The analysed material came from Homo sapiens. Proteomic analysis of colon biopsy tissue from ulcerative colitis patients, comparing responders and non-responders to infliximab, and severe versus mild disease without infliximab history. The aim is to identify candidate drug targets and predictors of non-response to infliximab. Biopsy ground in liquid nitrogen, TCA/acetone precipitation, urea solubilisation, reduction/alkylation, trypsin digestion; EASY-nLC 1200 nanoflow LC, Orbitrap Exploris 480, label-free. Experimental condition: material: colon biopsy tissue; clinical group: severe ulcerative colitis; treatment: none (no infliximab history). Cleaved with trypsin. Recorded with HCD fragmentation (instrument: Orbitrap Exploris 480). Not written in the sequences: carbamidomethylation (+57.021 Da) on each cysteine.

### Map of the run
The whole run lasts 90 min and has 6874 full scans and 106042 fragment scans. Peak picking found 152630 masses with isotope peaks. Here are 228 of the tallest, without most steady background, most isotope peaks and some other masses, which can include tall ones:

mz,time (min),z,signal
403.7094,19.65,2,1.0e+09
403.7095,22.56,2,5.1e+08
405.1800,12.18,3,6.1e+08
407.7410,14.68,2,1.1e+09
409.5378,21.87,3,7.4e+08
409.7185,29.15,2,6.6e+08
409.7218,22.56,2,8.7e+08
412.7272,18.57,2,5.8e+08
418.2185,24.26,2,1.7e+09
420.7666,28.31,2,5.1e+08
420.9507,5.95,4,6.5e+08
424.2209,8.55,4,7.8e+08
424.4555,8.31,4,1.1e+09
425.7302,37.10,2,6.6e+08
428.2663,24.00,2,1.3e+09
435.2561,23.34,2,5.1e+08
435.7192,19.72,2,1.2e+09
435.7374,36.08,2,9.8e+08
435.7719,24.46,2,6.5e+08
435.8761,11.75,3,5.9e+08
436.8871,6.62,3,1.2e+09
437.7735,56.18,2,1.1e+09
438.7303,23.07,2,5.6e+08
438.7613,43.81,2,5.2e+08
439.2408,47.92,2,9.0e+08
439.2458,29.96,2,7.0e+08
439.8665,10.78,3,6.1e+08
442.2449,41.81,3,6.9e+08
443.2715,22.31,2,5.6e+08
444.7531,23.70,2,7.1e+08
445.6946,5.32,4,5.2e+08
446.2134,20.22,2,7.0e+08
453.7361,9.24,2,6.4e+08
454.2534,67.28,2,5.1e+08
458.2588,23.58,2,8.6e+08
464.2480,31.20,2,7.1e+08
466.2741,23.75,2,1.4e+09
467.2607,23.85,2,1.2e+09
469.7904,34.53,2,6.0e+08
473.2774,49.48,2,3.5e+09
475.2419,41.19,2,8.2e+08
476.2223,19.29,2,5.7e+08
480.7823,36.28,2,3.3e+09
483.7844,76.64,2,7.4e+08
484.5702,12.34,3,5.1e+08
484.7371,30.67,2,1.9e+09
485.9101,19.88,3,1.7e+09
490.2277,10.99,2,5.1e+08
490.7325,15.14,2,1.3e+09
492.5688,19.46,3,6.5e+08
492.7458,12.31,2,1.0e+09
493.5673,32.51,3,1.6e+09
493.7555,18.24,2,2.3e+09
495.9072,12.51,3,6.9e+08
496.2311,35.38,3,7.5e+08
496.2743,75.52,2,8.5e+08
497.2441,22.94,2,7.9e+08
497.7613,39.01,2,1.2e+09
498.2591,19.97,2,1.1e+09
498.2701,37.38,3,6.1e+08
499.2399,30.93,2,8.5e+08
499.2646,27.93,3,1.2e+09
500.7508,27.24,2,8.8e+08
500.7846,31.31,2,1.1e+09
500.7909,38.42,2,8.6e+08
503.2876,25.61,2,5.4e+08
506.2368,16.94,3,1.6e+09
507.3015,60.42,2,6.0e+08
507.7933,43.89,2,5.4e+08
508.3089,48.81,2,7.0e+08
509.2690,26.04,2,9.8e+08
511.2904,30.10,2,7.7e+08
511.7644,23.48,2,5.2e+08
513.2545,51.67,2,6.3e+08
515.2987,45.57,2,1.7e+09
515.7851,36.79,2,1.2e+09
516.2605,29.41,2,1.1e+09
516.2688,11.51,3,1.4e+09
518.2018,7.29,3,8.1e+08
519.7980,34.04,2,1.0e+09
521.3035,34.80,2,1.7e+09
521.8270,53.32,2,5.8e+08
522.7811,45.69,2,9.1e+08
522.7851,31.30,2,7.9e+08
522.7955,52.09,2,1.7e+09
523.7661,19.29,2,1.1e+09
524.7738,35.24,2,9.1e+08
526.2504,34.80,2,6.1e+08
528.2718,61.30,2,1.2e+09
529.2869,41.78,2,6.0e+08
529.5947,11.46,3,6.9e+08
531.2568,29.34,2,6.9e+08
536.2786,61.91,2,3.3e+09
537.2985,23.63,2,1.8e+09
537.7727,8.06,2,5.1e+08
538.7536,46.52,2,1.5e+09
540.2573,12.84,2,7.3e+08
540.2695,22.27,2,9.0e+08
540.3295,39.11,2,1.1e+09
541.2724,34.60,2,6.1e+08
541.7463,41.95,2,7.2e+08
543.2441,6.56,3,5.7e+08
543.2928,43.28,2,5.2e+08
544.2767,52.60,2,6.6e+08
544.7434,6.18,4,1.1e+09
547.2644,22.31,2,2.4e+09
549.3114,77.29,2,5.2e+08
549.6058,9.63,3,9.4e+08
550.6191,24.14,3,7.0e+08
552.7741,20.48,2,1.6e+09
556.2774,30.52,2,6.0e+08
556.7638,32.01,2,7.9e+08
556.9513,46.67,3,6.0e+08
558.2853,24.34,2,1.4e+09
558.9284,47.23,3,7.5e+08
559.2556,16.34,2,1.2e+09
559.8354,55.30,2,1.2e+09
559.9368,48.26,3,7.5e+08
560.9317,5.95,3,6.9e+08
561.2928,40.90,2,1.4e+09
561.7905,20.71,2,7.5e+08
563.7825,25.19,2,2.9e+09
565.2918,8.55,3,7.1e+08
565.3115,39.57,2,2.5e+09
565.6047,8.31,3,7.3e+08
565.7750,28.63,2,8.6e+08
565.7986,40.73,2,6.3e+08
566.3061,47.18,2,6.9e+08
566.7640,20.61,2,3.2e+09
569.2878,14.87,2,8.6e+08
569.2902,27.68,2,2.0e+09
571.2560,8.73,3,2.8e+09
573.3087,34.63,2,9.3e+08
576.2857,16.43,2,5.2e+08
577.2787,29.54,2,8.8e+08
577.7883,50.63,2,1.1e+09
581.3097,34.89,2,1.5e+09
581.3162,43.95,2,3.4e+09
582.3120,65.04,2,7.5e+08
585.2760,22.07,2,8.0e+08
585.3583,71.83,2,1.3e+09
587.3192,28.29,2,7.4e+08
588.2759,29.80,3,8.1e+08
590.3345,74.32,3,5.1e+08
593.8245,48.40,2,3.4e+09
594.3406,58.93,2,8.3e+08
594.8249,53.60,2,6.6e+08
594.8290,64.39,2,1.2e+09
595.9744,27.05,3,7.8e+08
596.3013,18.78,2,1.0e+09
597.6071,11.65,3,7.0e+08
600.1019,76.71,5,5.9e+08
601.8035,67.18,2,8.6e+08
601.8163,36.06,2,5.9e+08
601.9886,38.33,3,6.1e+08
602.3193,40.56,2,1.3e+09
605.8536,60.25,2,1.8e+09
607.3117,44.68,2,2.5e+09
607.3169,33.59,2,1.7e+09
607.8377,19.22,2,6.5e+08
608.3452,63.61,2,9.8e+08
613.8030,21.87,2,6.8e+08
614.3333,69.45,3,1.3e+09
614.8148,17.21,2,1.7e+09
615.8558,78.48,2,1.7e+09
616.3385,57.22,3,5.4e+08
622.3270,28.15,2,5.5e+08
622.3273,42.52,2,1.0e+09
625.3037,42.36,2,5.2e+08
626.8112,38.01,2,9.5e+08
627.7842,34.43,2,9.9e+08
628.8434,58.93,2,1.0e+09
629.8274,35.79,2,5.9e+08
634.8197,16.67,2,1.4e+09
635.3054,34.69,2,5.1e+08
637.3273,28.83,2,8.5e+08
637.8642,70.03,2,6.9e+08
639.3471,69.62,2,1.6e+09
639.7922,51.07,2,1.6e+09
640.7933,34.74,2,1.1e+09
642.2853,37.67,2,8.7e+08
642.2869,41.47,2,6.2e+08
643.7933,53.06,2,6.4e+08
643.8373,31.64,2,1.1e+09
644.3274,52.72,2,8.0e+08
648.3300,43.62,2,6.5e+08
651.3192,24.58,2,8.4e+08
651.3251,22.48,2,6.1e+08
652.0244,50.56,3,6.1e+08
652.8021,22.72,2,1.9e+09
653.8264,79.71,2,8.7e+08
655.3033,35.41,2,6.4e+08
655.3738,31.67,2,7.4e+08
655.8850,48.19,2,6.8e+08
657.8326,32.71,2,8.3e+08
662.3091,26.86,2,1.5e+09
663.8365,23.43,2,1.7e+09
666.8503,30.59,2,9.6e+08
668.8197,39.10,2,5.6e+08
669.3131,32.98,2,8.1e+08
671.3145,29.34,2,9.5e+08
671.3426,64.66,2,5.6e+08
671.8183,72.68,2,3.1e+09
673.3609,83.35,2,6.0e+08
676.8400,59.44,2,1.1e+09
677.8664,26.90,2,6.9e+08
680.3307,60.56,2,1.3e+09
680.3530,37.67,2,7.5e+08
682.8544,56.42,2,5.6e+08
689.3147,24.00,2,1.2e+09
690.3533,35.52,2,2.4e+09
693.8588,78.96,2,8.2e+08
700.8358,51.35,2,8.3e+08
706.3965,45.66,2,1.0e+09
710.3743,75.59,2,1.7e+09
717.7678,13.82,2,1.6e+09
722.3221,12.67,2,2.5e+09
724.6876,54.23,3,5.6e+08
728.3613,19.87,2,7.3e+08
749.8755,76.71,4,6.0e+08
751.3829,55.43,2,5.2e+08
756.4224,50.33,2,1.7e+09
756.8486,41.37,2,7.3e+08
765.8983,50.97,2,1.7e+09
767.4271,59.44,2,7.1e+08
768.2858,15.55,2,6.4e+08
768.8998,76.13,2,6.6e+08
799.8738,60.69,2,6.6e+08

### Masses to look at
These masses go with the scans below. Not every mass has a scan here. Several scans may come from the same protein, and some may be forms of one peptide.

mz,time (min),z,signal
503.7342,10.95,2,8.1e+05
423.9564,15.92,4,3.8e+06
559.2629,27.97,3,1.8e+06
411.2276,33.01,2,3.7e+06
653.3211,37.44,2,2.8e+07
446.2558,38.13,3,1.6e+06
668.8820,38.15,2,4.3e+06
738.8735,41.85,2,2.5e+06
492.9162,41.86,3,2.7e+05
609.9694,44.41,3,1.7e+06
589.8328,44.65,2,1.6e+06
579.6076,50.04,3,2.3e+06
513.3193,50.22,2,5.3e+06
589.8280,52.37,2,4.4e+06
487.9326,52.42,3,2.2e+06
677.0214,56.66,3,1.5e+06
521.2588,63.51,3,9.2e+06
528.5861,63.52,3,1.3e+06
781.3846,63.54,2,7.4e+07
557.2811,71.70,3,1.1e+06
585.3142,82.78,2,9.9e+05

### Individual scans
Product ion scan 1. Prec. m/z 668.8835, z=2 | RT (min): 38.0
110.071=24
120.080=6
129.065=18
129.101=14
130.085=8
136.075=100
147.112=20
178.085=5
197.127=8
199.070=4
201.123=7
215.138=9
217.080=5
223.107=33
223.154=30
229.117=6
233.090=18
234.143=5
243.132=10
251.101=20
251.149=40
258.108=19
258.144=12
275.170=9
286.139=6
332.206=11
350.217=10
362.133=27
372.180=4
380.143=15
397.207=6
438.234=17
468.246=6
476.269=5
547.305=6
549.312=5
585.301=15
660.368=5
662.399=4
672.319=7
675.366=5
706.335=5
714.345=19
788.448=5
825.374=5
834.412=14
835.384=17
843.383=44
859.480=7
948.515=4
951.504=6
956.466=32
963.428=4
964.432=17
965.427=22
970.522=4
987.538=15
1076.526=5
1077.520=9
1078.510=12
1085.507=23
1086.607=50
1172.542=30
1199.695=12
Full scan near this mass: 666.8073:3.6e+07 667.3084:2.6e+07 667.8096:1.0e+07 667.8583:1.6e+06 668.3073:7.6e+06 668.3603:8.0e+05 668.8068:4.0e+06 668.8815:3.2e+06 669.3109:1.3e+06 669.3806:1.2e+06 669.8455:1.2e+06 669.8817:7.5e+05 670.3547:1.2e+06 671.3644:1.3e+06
Leading candidate: HLVQALQASLEK
Confidence: near certain, 99%
Alternative assignments: -
Matched peaks: [(147.11, "y1"), (476.27, "y4"), (547.31, "y5"), (675.37, "y6"), (788.45, "y7"), (859.48, "y8"), (987.54, "y9"), (1086.61, "y10"), (1199.70, "y11"), (251.15, "b2"), (350.22, "b3"), (549.31, "b5"), (662.40, "b6"), (948.52, "b9"), (129.10, "y1-H2O"), (130.09, "y1-NH3"), (258.14, "y2-H2O"), (970.52, "y9-NH3"), (332.21, "b3-H2O"), (223.15, "a2"), (660.37, "prec-NH3 2+"), (110.07, "Imm-H")]

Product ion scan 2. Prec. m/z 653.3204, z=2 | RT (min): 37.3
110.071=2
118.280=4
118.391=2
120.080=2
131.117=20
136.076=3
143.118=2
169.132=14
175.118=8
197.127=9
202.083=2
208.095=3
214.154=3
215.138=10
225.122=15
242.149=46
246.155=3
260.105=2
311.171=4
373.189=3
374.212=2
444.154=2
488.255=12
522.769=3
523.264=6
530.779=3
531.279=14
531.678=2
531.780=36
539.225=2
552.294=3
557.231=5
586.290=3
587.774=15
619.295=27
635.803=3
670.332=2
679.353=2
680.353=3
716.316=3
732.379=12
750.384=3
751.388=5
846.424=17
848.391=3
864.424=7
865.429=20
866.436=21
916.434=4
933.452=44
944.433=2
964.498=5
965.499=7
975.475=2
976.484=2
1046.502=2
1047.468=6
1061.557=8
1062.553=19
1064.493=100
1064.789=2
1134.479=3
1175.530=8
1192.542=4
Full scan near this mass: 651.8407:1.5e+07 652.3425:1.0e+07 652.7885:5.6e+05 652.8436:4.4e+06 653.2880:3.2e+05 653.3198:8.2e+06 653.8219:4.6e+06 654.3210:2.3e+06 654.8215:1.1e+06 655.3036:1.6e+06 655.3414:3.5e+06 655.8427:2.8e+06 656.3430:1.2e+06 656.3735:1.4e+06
Leading candidate: IQMSNLMNQAR
Confidence: near certain, 99%
Alternative assignments: -
Matched peaks: [(175.12, "y1"), (246.16, "y2"), (374.21, "y3"), (488.26, "y4"), (619.30, "y5"), (732.38, "y6"), (846.42, "y7"), (933.45, "y8"), (1064.49, "y9"), (1192.54, "y10"), (242.15, "b2"), (373.19, "b3"), (916.43, "y8-NH3"), (1047.47, "y9-NH3"), (1175.53, "y10-NH3"), (587.77, "y10-H2O 2+"), (225.12, "b2-NH3"), (557.23, "b5-NH3"), (214.15, "a2"), (202.08, "int SN"), (260.11, "int QM")]

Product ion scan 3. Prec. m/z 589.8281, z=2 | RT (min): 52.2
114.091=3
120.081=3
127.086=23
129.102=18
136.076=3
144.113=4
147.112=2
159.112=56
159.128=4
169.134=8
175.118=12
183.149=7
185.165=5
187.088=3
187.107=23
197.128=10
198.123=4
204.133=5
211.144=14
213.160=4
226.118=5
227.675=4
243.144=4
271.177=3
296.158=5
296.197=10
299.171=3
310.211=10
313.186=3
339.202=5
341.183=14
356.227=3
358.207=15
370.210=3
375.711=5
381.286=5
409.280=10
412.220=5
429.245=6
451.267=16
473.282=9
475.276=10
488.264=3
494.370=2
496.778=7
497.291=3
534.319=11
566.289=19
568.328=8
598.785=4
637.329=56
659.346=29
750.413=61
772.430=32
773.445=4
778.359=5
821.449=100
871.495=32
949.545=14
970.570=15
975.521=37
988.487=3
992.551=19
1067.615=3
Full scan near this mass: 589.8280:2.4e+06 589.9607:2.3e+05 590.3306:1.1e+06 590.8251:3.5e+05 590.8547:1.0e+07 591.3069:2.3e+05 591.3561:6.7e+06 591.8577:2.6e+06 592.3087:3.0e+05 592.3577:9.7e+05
Leading candidate: SVK[Carbamyl]ALADYIR
Confidence: very likely, 90%
Alternative assignments: -
Matched peaks: [(175.12, "y1"), (451.27, "y3"), (566.29, "y4"), (637.33, "y5"), (750.41, "y6"), (375.71, "y6 2+"), (821.45, "y7"), (992.55, "y8"), (496.78, "y8 2+"), (187.11, "b2"), (358.21, "b3"), (429.25, "b4"), (271.18, "y2-NH3"), (975.52, "y8-NH3"), (488.26, "y8-NH3 2+"), (341.18, "b3-NH3"), (412.22, "b4-NH3"), (159.11, "a2"), (243.14, "int K[Carbamyl]A"), (356.23, "int K[Carbamyl]AL"), (136.08, "Imm-Y")]

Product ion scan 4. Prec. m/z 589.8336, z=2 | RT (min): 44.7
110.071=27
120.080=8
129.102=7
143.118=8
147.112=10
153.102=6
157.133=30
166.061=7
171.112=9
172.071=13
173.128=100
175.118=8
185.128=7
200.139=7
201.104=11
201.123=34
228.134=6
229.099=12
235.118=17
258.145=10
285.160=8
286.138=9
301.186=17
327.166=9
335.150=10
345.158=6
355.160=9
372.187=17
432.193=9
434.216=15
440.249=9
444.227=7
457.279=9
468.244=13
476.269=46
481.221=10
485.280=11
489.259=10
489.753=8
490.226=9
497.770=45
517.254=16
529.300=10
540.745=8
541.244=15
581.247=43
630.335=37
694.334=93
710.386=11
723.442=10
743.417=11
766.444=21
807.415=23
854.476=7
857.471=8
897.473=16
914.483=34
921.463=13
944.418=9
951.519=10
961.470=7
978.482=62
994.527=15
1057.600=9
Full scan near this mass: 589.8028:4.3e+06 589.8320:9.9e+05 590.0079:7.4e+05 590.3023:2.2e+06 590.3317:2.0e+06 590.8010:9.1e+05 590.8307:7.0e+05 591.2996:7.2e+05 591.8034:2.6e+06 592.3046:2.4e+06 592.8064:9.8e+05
Leading candidate: AIPMYK[Carbamyl]IATK
Confidence: toss-up, 40%
Alternative assignments: -
Matched peaks: [(147.11, "y1"), (766.44, "y6"), (897.47, "y7"), (994.53, "y8"), (497.77, "y8 2+"), (185.13, "b2"), (129.10, "y1-H2O"), (301.19, "y3-H2O"), (489.26, "y8-NH3 2+"), (914.48, "b8-NH3"), (157.13, "a2")]

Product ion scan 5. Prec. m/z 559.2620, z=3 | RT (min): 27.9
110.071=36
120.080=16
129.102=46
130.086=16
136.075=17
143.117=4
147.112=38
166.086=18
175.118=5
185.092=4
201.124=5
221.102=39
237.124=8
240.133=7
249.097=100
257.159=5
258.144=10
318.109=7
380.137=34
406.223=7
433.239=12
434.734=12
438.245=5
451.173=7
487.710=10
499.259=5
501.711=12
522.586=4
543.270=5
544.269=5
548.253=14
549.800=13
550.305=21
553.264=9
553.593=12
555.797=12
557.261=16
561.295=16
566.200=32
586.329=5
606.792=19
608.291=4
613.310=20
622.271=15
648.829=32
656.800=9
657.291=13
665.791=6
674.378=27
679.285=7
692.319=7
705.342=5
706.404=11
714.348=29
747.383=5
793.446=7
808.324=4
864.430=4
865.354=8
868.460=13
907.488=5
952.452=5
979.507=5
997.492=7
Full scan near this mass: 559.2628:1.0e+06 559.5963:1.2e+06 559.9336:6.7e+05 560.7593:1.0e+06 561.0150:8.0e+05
Leading candidate: [Gln->pyro-Glu]-QHMADLEGHLQSAQK
Confidence: near certain, 99%
Alternative assignments: -
Matched peaks: [(147.11, "y1"), (433.24, "y4"), (561.30, "y5"), (674.38, "y6"), (406.22, "y7 2+"), (868.46, "y8"), (434.73, "y8 2+"), (499.26, "y9 2+"), (555.80, "y10 2+"), (613.31, "y11 2+"), (648.83, "y12 2+"), (714.35, "y13 2+"), (249.10, "b2"), (380.14, "b3"), (451.17, "b4"), (566.20, "b5"), (679.29, "b6"), (808.32, "b7"), (865.35, "b8"), (501.71, "b9 2+"), (622.27, "b11 2+"), (665.79, "b12 2+"), (129.10, "y1-H2O"), (130.09, "y1-NH3"), (257.16, "y2-H2O"), (258.14, "y2-NH3"), (544.27, "y5-NH3"), (705.34, "y13-H2O 2+"), (221.10, "a2"), (553.26, "prec-H2O 3+"), (553.59, "prec-NH3 3+"), (318.11, "int MAD"), (110.07, "Imm-H")]

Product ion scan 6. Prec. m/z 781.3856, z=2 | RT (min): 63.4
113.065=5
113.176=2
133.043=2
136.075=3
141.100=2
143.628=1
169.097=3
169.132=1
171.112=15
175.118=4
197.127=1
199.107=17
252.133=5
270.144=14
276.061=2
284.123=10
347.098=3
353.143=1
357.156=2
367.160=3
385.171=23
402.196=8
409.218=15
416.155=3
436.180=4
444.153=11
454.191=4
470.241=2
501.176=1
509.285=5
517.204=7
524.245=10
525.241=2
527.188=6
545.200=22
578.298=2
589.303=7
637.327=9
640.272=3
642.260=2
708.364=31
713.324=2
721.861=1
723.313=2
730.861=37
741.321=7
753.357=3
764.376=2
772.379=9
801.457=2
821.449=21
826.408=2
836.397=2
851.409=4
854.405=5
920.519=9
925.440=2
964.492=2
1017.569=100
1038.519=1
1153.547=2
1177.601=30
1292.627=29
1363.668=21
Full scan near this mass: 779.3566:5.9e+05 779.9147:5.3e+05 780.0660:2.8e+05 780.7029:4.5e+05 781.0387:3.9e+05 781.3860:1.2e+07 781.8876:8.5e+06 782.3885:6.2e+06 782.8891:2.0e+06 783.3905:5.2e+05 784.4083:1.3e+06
Leading candidate: TPADCPVIAIDSFR
Confidence: near certain, 99%
Alternative assignments: -
Matched peaks: [(175.12, "y1"), (409.22, "y3"), (524.25, "y4"), (637.33, "y5"), (708.36, "y6"), (821.45, "y7"), (920.52, "y8"), (1017.57, "y9"), (509.29, "y9 2+"), (1177.60, "y10"), (589.30, "y10 2+"), (1292.63, "y11"), (1363.67, "y12"), (730.86, "y13 2+"), (199.11, "b2"), (270.14, "b3"), (385.17, "b4"), (545.20, "b5"), (741.32, "b7"), (854.41, "b8"), (925.44, "b9"), (1038.52, "b10"), (1153.55, "b11"), (721.86, "y13-H2O 2+"), (252.13, "b3-H2O"), (367.16, "b4-H2O"), (527.19, "b5-H2O"), (723.31, "b7-H2O"), (836.40, "b8-H2O"), (171.11, "a2"), (517.20, "a5"), (713.32, "a7"), (826.41, "a8"), (772.38, "prec-H2O 2+"), (141.10, "int PA-CO"), (169.10, "int PA"), (169.13, "int PV-CO"), (197.13, "int PV"), (276.06, "int DC"), (284.12, "int PAD"), (347.10, "int ADC"), (357.16, "int CPV"), (444.15, "int PADC"), (470.24, "int CPVI"), (640.27, "int PADCPV"), (133.04, "Imm-C(cam)")]

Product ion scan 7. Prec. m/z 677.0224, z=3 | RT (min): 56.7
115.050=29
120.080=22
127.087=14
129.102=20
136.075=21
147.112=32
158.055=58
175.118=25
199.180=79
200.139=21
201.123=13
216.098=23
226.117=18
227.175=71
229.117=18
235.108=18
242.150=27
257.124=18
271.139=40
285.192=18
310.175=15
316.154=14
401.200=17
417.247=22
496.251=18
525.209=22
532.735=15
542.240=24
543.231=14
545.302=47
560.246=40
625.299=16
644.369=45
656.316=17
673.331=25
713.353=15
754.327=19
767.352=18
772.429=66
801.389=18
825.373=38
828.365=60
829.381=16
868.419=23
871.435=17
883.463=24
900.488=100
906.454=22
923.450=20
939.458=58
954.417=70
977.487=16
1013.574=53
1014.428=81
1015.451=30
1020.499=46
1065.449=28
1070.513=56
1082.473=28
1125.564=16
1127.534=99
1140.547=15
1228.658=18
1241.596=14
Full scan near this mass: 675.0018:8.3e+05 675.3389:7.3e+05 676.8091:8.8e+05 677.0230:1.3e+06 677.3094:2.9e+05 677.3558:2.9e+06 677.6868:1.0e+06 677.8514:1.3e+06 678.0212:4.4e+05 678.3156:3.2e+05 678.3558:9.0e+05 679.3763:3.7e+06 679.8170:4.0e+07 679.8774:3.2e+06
Leading candidate: QQMTALQSQLQQVQLER
Confidence: very likely, 90%
Alternative assignments: -
Matched peaks: [(175.12, "y1"), (417.25, "y3"), (545.30, "y4"), (644.37, "y5"), (772.43, "y6"), (900.49, "y7"), (1013.57, "y8"), (1228.66, "y10"), (257.12, "b2"), (560.25, "b5"), (673.33, "b6"), (801.39, "b7"), (883.46, "y7-NH3"), (542.24, "b5-H2O")]

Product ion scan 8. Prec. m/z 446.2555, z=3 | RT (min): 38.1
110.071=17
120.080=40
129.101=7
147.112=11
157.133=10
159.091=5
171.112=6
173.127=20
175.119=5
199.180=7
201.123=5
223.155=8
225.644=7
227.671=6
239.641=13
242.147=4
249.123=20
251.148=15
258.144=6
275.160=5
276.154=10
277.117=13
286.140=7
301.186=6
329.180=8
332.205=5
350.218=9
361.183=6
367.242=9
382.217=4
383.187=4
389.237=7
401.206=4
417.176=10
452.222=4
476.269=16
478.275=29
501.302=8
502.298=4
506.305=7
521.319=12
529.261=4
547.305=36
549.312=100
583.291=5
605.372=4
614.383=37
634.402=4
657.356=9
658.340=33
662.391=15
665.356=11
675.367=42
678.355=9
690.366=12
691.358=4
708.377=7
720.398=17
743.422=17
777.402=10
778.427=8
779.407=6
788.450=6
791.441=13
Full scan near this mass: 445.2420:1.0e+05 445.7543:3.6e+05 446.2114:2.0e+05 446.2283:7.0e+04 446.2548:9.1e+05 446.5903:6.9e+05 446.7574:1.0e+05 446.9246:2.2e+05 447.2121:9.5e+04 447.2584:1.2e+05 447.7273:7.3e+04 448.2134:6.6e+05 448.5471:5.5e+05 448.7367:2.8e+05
The same neutral mass as scan 1, in a different charge state and at about the same time. Recurring here: that scan's b3, b5, b6, y1, y4, y5, y6 and y7.
Leading candidate: HLVQALQASLEK
Confidence: near certain, 99%
Alternative assignments: -
Matched peaks: [(147.11, "y1"), (276.15, "y2"), (389.24, "y3"), (476.27, "y4"), (547.31, "y5"), (675.37, "y6"), (788.45, "y7"), (251.15, "b2"), (350.22, "b3"), (478.28, "b4"), (239.64, "b4 2+"), (549.31, "b5"), (275.16, "b5 2+"), (662.39, "b6"), (129.10, "y1-H2O"), (258.14, "y2-H2O"), (657.36, "y6-H2O"), (658.34, "y6-NH3"), (329.18, "y6-H2O 2+"), (332.21, "b3-H2O"), (223.16, "a2"), (521.32, "a5"), (634.40, "a6"), (173.13, "int SL-CO"), (201.12, "int SL"), (242.15, "int LQ"), (110.07, "Imm-H")]

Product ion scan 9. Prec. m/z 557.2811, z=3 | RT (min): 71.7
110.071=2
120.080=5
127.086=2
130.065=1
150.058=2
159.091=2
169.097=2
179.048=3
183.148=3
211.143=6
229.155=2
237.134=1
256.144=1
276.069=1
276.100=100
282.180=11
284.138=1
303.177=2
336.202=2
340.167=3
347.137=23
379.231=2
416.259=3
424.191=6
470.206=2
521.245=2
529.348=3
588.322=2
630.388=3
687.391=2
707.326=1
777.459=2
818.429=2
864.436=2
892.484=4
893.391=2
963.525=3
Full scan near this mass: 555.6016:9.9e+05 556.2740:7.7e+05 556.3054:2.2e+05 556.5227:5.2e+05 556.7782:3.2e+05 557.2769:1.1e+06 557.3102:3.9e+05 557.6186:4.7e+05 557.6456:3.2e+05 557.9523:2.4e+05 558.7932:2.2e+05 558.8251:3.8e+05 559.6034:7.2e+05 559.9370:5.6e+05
Leading candidate: HSAQPWADFTLLGAR
Confidence: very likely, 90%
Alternative assignments: -
Matched peaks: [(303.18, "y3"), (416.26, "y4"), (529.35, "y5"), (630.39, "y6"), (777.46, "y7"), (892.48, "y8"), (963.53, "y9"), (424.19, "b4"), (521.25, "b5"), (707.33, "b6"), (893.39, "b8"), (110.07, "Imm-H"), (120.08, "Imm-F"), (159.09, "Imm-W")]

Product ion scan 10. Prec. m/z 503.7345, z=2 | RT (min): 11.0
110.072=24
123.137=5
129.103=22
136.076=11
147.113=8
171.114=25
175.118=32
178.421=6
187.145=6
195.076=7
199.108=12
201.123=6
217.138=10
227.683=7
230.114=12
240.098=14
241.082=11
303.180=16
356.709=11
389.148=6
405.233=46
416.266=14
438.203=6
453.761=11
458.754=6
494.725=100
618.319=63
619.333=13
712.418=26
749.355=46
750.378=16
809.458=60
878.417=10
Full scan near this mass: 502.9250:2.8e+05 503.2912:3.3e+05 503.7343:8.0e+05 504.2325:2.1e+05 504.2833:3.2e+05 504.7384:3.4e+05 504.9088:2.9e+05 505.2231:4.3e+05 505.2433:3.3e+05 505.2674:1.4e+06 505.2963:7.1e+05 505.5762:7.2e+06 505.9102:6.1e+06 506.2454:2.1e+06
Leading candidate: QEMDSLQR
Confidence: near certain, 99%
Alternative assignments: -
Matched peaks: [(175.12, "y1"), (303.18, "y2"), (416.27, "y3"), (618.32, "y5"), (749.36, "y6"), (878.42, "y7"), (389.15, "b3"), (240.10, "b2-H2O"), (241.08, "b2-NH3"), (230.11, "a2"), (494.73, "prec-H2O 2+"), (201.12, "int SL")]

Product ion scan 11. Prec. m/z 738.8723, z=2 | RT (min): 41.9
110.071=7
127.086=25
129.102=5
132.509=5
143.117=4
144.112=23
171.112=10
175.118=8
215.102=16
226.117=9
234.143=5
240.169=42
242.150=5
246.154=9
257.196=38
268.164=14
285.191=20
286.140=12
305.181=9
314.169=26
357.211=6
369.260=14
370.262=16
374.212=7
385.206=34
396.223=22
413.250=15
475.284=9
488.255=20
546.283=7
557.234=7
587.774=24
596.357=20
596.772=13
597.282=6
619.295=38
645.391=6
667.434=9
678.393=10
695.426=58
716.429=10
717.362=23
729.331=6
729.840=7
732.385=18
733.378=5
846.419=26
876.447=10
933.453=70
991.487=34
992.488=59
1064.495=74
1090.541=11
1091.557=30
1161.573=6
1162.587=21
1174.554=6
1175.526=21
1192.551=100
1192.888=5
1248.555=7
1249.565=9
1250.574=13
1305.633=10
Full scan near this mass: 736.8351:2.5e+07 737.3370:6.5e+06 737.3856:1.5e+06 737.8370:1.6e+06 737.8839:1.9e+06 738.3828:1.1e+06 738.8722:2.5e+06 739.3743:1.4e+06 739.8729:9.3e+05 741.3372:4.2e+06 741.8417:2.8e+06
Against scan 2, the neutral mass is about 171.10 Da heavier. Recurring here: scan 2's y3, y4, y5, y6, y7, y8, y9 and y10. Shifted by that mass: scan 2's b2 to 413.25 (b3 here).
Leading candidate: K[Carbamyl]IQMSNLMNQAR
Confidence: very likely, 90%
Alternative assignments: -
Matched peaks: [(175.12, "y1"), (246.15, "y2"), (374.21, "y3"), (488.26, "y4"), (619.30, "y5"), (732.39, "y6"), (846.42, "y7"), (933.45, "y8"), (1064.50, "y9"), (1192.55, "y10"), (1305.63, "y11"), (285.19, "b2"), (413.25, "b3"), (1175.53, "y10-NH3"), (587.77, "y10-H2O 2+"), (268.16, "b2-NH3"), (396.22, "b3-NH3"), (144.11, "a1"), (257.20, "a2"), (242.15, "int IQ")]

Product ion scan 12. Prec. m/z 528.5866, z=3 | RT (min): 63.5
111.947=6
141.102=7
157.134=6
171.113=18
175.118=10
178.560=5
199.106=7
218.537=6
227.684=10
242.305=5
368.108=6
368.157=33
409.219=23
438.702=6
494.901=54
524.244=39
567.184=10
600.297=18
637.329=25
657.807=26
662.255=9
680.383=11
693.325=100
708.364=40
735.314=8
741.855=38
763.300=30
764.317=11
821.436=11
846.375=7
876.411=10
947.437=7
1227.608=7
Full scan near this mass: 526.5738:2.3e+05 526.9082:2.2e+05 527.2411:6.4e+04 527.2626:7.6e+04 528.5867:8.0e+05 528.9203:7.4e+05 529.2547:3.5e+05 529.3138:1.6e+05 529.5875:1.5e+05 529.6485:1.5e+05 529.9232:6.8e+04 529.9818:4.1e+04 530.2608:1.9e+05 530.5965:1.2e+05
Compared with scan 6, the neutral mass is about 21.98 Da heavier. The peaks in common include that scan's b2, y1, y3, y4, y5, y6 and y7. Shifted by that mass, divided by the ion's charge: that scan's b5 to 567.18, b7 to 763.30, b9 to 947.44, y13 2+ to 741.86.
Leading candidate: TPADCPVIAIDSFR with a sodium ion in place of a proton (+21.982 Da) (unlocalised)
Confidence: very likely, 90%
Alternative assignments: -
Matched peaks: [(175.12, "y1"), (409.22, "y3"), (524.24, "y4"), (637.33, "y5"), (708.36, "y6"), (821.44, "y7"), (657.81, "y11 2+"), (693.33, "y12 2+"), (741.86, "y13 2+"), (494.90, "y13 3+"), (199.11, "b2"), (567.18, "b5"), (763.30, "b7"), (947.44, "b9"), (171.11, "a2"), (662.26, "int PAD[Cation:Na]CPV")]

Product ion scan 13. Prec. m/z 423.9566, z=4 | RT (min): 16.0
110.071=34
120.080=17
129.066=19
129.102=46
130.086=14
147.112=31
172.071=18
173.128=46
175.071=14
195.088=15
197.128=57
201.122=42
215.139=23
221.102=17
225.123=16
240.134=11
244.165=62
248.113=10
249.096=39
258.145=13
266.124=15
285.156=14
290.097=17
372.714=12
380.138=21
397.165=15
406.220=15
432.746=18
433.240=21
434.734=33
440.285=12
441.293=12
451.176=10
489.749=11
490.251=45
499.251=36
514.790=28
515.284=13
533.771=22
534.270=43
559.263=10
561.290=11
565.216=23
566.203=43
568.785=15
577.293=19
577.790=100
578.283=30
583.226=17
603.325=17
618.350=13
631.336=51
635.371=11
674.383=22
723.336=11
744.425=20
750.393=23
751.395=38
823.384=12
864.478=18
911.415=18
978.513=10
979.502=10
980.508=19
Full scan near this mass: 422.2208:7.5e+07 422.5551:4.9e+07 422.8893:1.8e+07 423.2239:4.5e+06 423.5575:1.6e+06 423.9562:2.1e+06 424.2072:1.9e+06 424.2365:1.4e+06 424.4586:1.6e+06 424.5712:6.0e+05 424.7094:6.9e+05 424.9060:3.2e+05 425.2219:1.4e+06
Compared with scan 5, the neutral mass is about 17.03 Da heavier. Shared peaks include that scan's y1, y4, y5, y6, y7 2+, y8 2+ and y9 2+. Moved by the same mass: scan 5's b2 to 266.12, b3 to 397.17, b5 to 583.23.
Leading candidate: QHMADLEGHLQSAQK
Confidence: near certain, 99%
Alternative assignments: -
Matched peaks: [(147.11, "y1"), (433.24, "y4"), (561.29, "y5"), (674.38, "y6"), (406.22, "y7 2+"), (434.73, "y8 2+"), (499.25, "y9 2+"), (266.12, "b2"), (397.17, "b3"), (583.23, "b5"), (129.10, "y1-H2O"), (130.09, "y1-NH3"), (258.15, "y2-NH3"), (979.50, "y9-H2O"), (490.25, "y9-H2O 2+"), (248.11, "b2-H2O"), (249.10, "b2-NH3"), (380.14, "b3-NH3"), (451.18, "b4-NH3"), (565.22, "b5-H2O"), (566.20, "b5-NH3"), (110.07, "Imm-H")]

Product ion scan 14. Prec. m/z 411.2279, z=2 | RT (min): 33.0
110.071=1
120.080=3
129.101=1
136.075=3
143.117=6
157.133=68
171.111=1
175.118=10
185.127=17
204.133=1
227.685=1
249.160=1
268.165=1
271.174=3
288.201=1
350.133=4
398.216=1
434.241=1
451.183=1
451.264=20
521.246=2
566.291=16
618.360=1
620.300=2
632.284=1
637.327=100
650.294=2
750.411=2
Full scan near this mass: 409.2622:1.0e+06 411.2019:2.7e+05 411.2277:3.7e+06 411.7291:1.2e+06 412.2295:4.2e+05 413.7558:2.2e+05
Leading candidate: ALADYIR
Confidence: toss-up, 50%
Alternative assignments: AIADYLR, toss-up, 50%
Matched peaks, taking the likeliest candidate: [(175.12, "y1"), (288.20, "y2"), (451.26, "y3"), (566.29, "y4"), (637.33, "y5"), (750.41, "y6"), (185.13, "b2"), (271.17, "y2-NH3"), (434.24, "y3-NH3"), (620.30, "y5-NH3"), (157.13, "a2"), (350.13, "int ADY"), (136.08, "Imm-Y")]

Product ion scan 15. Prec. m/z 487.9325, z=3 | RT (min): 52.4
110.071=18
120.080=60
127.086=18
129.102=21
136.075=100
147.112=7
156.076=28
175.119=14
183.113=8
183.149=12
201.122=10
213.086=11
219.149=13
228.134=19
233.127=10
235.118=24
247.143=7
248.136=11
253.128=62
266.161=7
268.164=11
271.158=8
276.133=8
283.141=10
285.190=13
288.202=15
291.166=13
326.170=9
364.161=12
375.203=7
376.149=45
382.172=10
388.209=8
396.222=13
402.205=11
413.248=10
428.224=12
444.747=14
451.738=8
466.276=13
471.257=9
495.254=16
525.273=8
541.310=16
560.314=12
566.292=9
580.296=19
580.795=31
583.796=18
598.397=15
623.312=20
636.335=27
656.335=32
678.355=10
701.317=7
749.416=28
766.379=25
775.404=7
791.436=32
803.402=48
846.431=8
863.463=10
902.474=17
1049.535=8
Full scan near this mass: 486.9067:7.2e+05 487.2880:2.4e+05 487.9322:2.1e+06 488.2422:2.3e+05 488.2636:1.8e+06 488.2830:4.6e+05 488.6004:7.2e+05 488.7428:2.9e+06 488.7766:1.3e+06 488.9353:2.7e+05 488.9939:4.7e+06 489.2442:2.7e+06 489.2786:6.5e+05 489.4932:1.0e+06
Leading candidate: LK[Carbamyl]QFVFDLHSGK
Confidence: likely, 80%
Alternative assignments: [Carbamyl]-LKQFVFDLHSGK, long shot, 5%
Matched peaks, taking the likeliest candidate: [(147.11, "y1"), (291.17, "y3"), (428.22, "y4"), (541.31, "y5"), (271.16, "y5 2+"), (656.34, "y6"), (803.40, "y7"), (402.21, "y7 2+"), (902.47, "y8"), (451.74, "y8 2+"), (1049.54, "y9"), (525.27, "y9 2+"), (285.19, "b2"), (413.25, "b3"), (560.31, "b4"), (129.10, "y1-H2O"), (580.30, "y10-H2O 2+"), (580.80, "y10-NH3 2+"), (268.16, "b2-NH3"), (396.22, "b3-NH3"), (375.20, "int QFV"), (110.07, "Imm-H"), (120.08, "Imm-F")]

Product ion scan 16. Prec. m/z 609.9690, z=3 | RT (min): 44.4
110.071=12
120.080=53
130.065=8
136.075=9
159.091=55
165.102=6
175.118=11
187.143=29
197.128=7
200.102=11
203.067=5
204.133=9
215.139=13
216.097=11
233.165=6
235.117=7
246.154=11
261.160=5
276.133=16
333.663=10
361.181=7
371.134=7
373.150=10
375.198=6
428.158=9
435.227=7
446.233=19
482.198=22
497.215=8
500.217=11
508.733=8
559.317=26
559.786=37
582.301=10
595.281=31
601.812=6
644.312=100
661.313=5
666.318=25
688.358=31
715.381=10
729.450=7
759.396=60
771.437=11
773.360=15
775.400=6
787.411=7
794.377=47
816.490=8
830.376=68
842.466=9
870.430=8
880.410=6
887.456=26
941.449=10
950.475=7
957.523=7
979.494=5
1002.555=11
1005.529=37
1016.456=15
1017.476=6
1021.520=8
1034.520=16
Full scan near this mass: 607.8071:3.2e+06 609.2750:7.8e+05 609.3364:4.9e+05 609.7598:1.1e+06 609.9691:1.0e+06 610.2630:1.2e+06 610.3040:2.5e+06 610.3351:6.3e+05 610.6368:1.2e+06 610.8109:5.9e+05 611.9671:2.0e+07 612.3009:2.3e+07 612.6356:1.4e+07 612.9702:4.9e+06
Leading candidate: HSQEIAQFQAELAEAR
Confidence: near certain, 99%
Alternative assignments: -
Matched peaks: [(175.12, "y1"), (246.15, "y2"), (375.20, "y3"), (446.23, "y4"), (559.32, "y5"), (688.36, "y6"), (759.40, "y7"), (887.46, "y8"), (1034.52, "y9"), (482.20, "b4"), (595.28, "b5"), (666.32, "b6"), (333.66, "b6 2+"), (794.38, "b7"), (941.45, "b8"), (870.43, "y8-NH3"), (435.23, "y8-H2O 2+"), (110.07, "Imm-H"), (120.08, "Imm-F")]

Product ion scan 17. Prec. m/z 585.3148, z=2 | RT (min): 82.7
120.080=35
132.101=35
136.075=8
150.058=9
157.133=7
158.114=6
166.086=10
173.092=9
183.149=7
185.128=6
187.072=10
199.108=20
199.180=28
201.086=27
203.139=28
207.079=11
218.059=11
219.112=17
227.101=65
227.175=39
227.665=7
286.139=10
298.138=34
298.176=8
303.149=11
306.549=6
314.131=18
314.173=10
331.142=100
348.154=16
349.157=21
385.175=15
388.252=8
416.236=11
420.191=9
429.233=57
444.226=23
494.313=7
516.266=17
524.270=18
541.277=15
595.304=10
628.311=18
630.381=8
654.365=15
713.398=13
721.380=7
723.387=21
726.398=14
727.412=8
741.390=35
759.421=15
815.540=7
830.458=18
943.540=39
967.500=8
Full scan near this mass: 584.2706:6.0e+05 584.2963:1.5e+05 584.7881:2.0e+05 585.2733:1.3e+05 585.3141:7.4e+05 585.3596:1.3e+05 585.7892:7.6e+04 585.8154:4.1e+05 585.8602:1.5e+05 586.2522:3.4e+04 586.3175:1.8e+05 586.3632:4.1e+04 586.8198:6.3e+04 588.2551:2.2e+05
Leading candidate: CGLLPISPEAL
Confidence: near certain, 99%
Alternative assignments: -
Matched peaks: [(132.10, "y1"), (203.14, "y2"), (429.23, "y4"), (516.27, "y5"), (726.40, "y7"), (218.06, "b2"), (331.14, "b3"), (444.23, "b4"), (541.28, "b5"), (654.37, "b6"), (741.39, "b7"), (967.50, "b9"), (185.13, "y2-H2O"), (314.17, "y3-H2O"), (723.39, "b7-H2O"), (303.15, "a3"), (713.40, "a7"), (298.14, "int PEA"), (298.18, "int PIS"), (314.13, "int SPE"), (524.27, "int PISPE"), (595.30, "int PISPEA")]

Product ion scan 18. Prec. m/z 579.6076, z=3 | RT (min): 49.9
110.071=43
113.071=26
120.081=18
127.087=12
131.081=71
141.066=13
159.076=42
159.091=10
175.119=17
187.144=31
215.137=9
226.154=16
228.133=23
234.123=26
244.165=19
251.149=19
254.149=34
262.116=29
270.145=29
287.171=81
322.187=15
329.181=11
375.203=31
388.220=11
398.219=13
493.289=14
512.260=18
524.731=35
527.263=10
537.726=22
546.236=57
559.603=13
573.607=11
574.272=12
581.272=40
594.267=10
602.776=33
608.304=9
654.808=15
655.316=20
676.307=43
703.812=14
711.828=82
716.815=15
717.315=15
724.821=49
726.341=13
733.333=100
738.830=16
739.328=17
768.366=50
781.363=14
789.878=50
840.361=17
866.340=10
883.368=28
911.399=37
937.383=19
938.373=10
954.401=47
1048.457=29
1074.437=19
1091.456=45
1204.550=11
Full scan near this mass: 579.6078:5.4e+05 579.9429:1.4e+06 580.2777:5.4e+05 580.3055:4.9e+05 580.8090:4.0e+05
Leading candidate: GTINFLHADCDK[Carbamyl]FR
Confidence: very likely, 90%
Alternative assignments: -
Matched peaks: [(175.12, "y1"), (322.19, "y2"), (493.29, "y3"), (608.30, "y4"), (883.37, "y6"), (954.40, "y7"), (1091.46, "y8"), (546.24, "y8 2+"), (1204.55, "y9"), (602.78, "y9 2+"), (676.31, "y10 2+"), (733.33, "y11 2+"), (789.88, "y12 2+"), (159.08, "b2"), (866.34, "y6-NH3"), (937.38, "y7-NH3"), (1074.44, "y8-NH3"), (537.73, "y8-NH3 2+"), (594.27, "y9-NH3 2+"), (724.82, "y11-NH3 2+"), (781.36, "y12-NH3 2+"), (141.07, "b2-H2O"), (254.15, "b3-H2O"), (131.08, "a2"), (244.17, "a3"), (573.61, "prec-H2O 3+"), (187.14, "int TI-CO"), (215.14, "int TI"), (228.13, "int IN"), (234.12, "int NF-CO"), (251.15, "int LH"), (262.12, "int NF"), (329.18, "int TIN"), (375.20, "int INF"), (398.22, "int FLH"), (512.26, "int NFLH"), (110.07, "Imm-H"), (120.08, "Imm-F")]

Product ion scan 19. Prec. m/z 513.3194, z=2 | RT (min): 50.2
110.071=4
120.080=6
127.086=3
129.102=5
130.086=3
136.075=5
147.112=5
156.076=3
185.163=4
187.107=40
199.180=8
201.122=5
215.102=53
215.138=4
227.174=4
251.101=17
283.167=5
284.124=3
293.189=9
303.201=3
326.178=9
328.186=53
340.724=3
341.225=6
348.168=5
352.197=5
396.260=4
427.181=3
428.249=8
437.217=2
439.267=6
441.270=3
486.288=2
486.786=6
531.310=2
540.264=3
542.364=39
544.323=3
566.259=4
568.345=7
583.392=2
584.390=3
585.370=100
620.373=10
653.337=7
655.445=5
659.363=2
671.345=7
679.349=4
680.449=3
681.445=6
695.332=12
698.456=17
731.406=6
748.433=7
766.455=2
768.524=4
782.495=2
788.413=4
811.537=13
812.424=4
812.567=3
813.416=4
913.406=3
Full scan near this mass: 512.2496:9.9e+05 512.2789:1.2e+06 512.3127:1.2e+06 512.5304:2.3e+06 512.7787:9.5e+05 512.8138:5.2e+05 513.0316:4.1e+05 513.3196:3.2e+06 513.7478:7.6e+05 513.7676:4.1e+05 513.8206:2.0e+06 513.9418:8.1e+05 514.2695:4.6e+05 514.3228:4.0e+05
Leading candidate: DVLIPGK[Carbamyl]LK
Confidence: very likely, 90%
Alternative assignments: -
Matched peaks: [(147.11, "y1"), (585.37, "y5"), (293.19, "y5 2+"), (698.46, "y6"), (811.54, "y7"), (215.10, "b2"), (328.19, "b3"), (441.27, "b4"), (129.10, "y1-H2O"), (130.09, "y1-NH3"), (568.35, "y5-NH3"), (748.43, "b7-H2O"), (187.11, "a2"), (199.18, "int LI-CO"), (227.17, "int LI"), (439.27, "int IPGK[Carbamyl]")]

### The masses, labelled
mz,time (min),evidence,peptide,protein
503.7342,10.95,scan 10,QEMDSLQR,GOLGA3
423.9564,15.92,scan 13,QHMADLEGHLQSAQK,GOLGA3
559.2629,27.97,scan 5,[Gln->pyro-Glu]-QHMADLEGHLQSAQK,GOLGA3
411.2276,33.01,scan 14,ALADYIR (I or L uncertain),ERP44 (or a close relative)
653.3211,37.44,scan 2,IQMSNLMNQAR,ATP6V1E1
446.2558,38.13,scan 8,HLVQALQASLEK,GOLGA3
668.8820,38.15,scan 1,HLVQALQASLEK,GOLGA3
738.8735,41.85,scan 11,K[Carbamyl]IQMSNLMNQAR,ATP6V1E1
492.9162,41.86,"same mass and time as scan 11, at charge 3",K[Carbamyl]IQMSNLMNQAR,ATP6V1E1
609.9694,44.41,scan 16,HSQEIAQFQAELAEAR,GOLGA3
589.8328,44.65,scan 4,AIPMYK[Carbamyl]IATK (only a guess),"ATP6V1E1, if the peptide is right"
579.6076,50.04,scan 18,GTINFLHADCDK[Carbamyl]FR,ERP44
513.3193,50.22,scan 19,DVLIPGK[Carbamyl]LK,ERP44
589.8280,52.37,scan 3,SVK[Carbamyl]ALADYIR,ERP44
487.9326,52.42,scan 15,LK[Carbamyl]QFVFDLHSGK (site uncertain),ERP44
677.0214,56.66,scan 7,QQMTALQSQLQQVQLER,GOLGA3
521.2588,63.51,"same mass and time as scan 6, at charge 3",TPADCPVIAIDSFR,ERP44
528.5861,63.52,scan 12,"TPADCPVIAIDSFR and a sodium ion in place of a proton (+21.982 Da), position not fixed by the fragments",ERP44
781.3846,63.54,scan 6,TPADCPVIAIDSFR,ERP44
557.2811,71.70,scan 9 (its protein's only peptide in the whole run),HSAQPWADFTLLGAR,OSCAR (rests on one peptide)
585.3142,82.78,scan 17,CGLLPISPEAL,ADD1

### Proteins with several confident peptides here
- Scans 1, 5, 7, 8, 10, 13 and 16: 5 peptides of Golgin subfamily A member 3 (GOLGA3, Q08378). These scans cover residues 538-554, 913-927, 1172-1183, 1247-1262 and 1437-1444 of its 1498 residues.
- Scans 2 and 11: 2 peptides of V-type proton ATPase subunit E 1 (ATP6V1E1, P36543). These scans cover residues 69-80 of its 226 residues. Scan 4 may belong here too.
- Scans 3, 6, 12, 14, 15, 18 and 19: 6 peptides of Endoplasmic reticulum resident protein 44 (ERP44, Q9BS26). These scans cover residues 128-137, 292-305, 314-327 and 337-355 of its 406 residues. 1 of the peptides could also come from a close relative.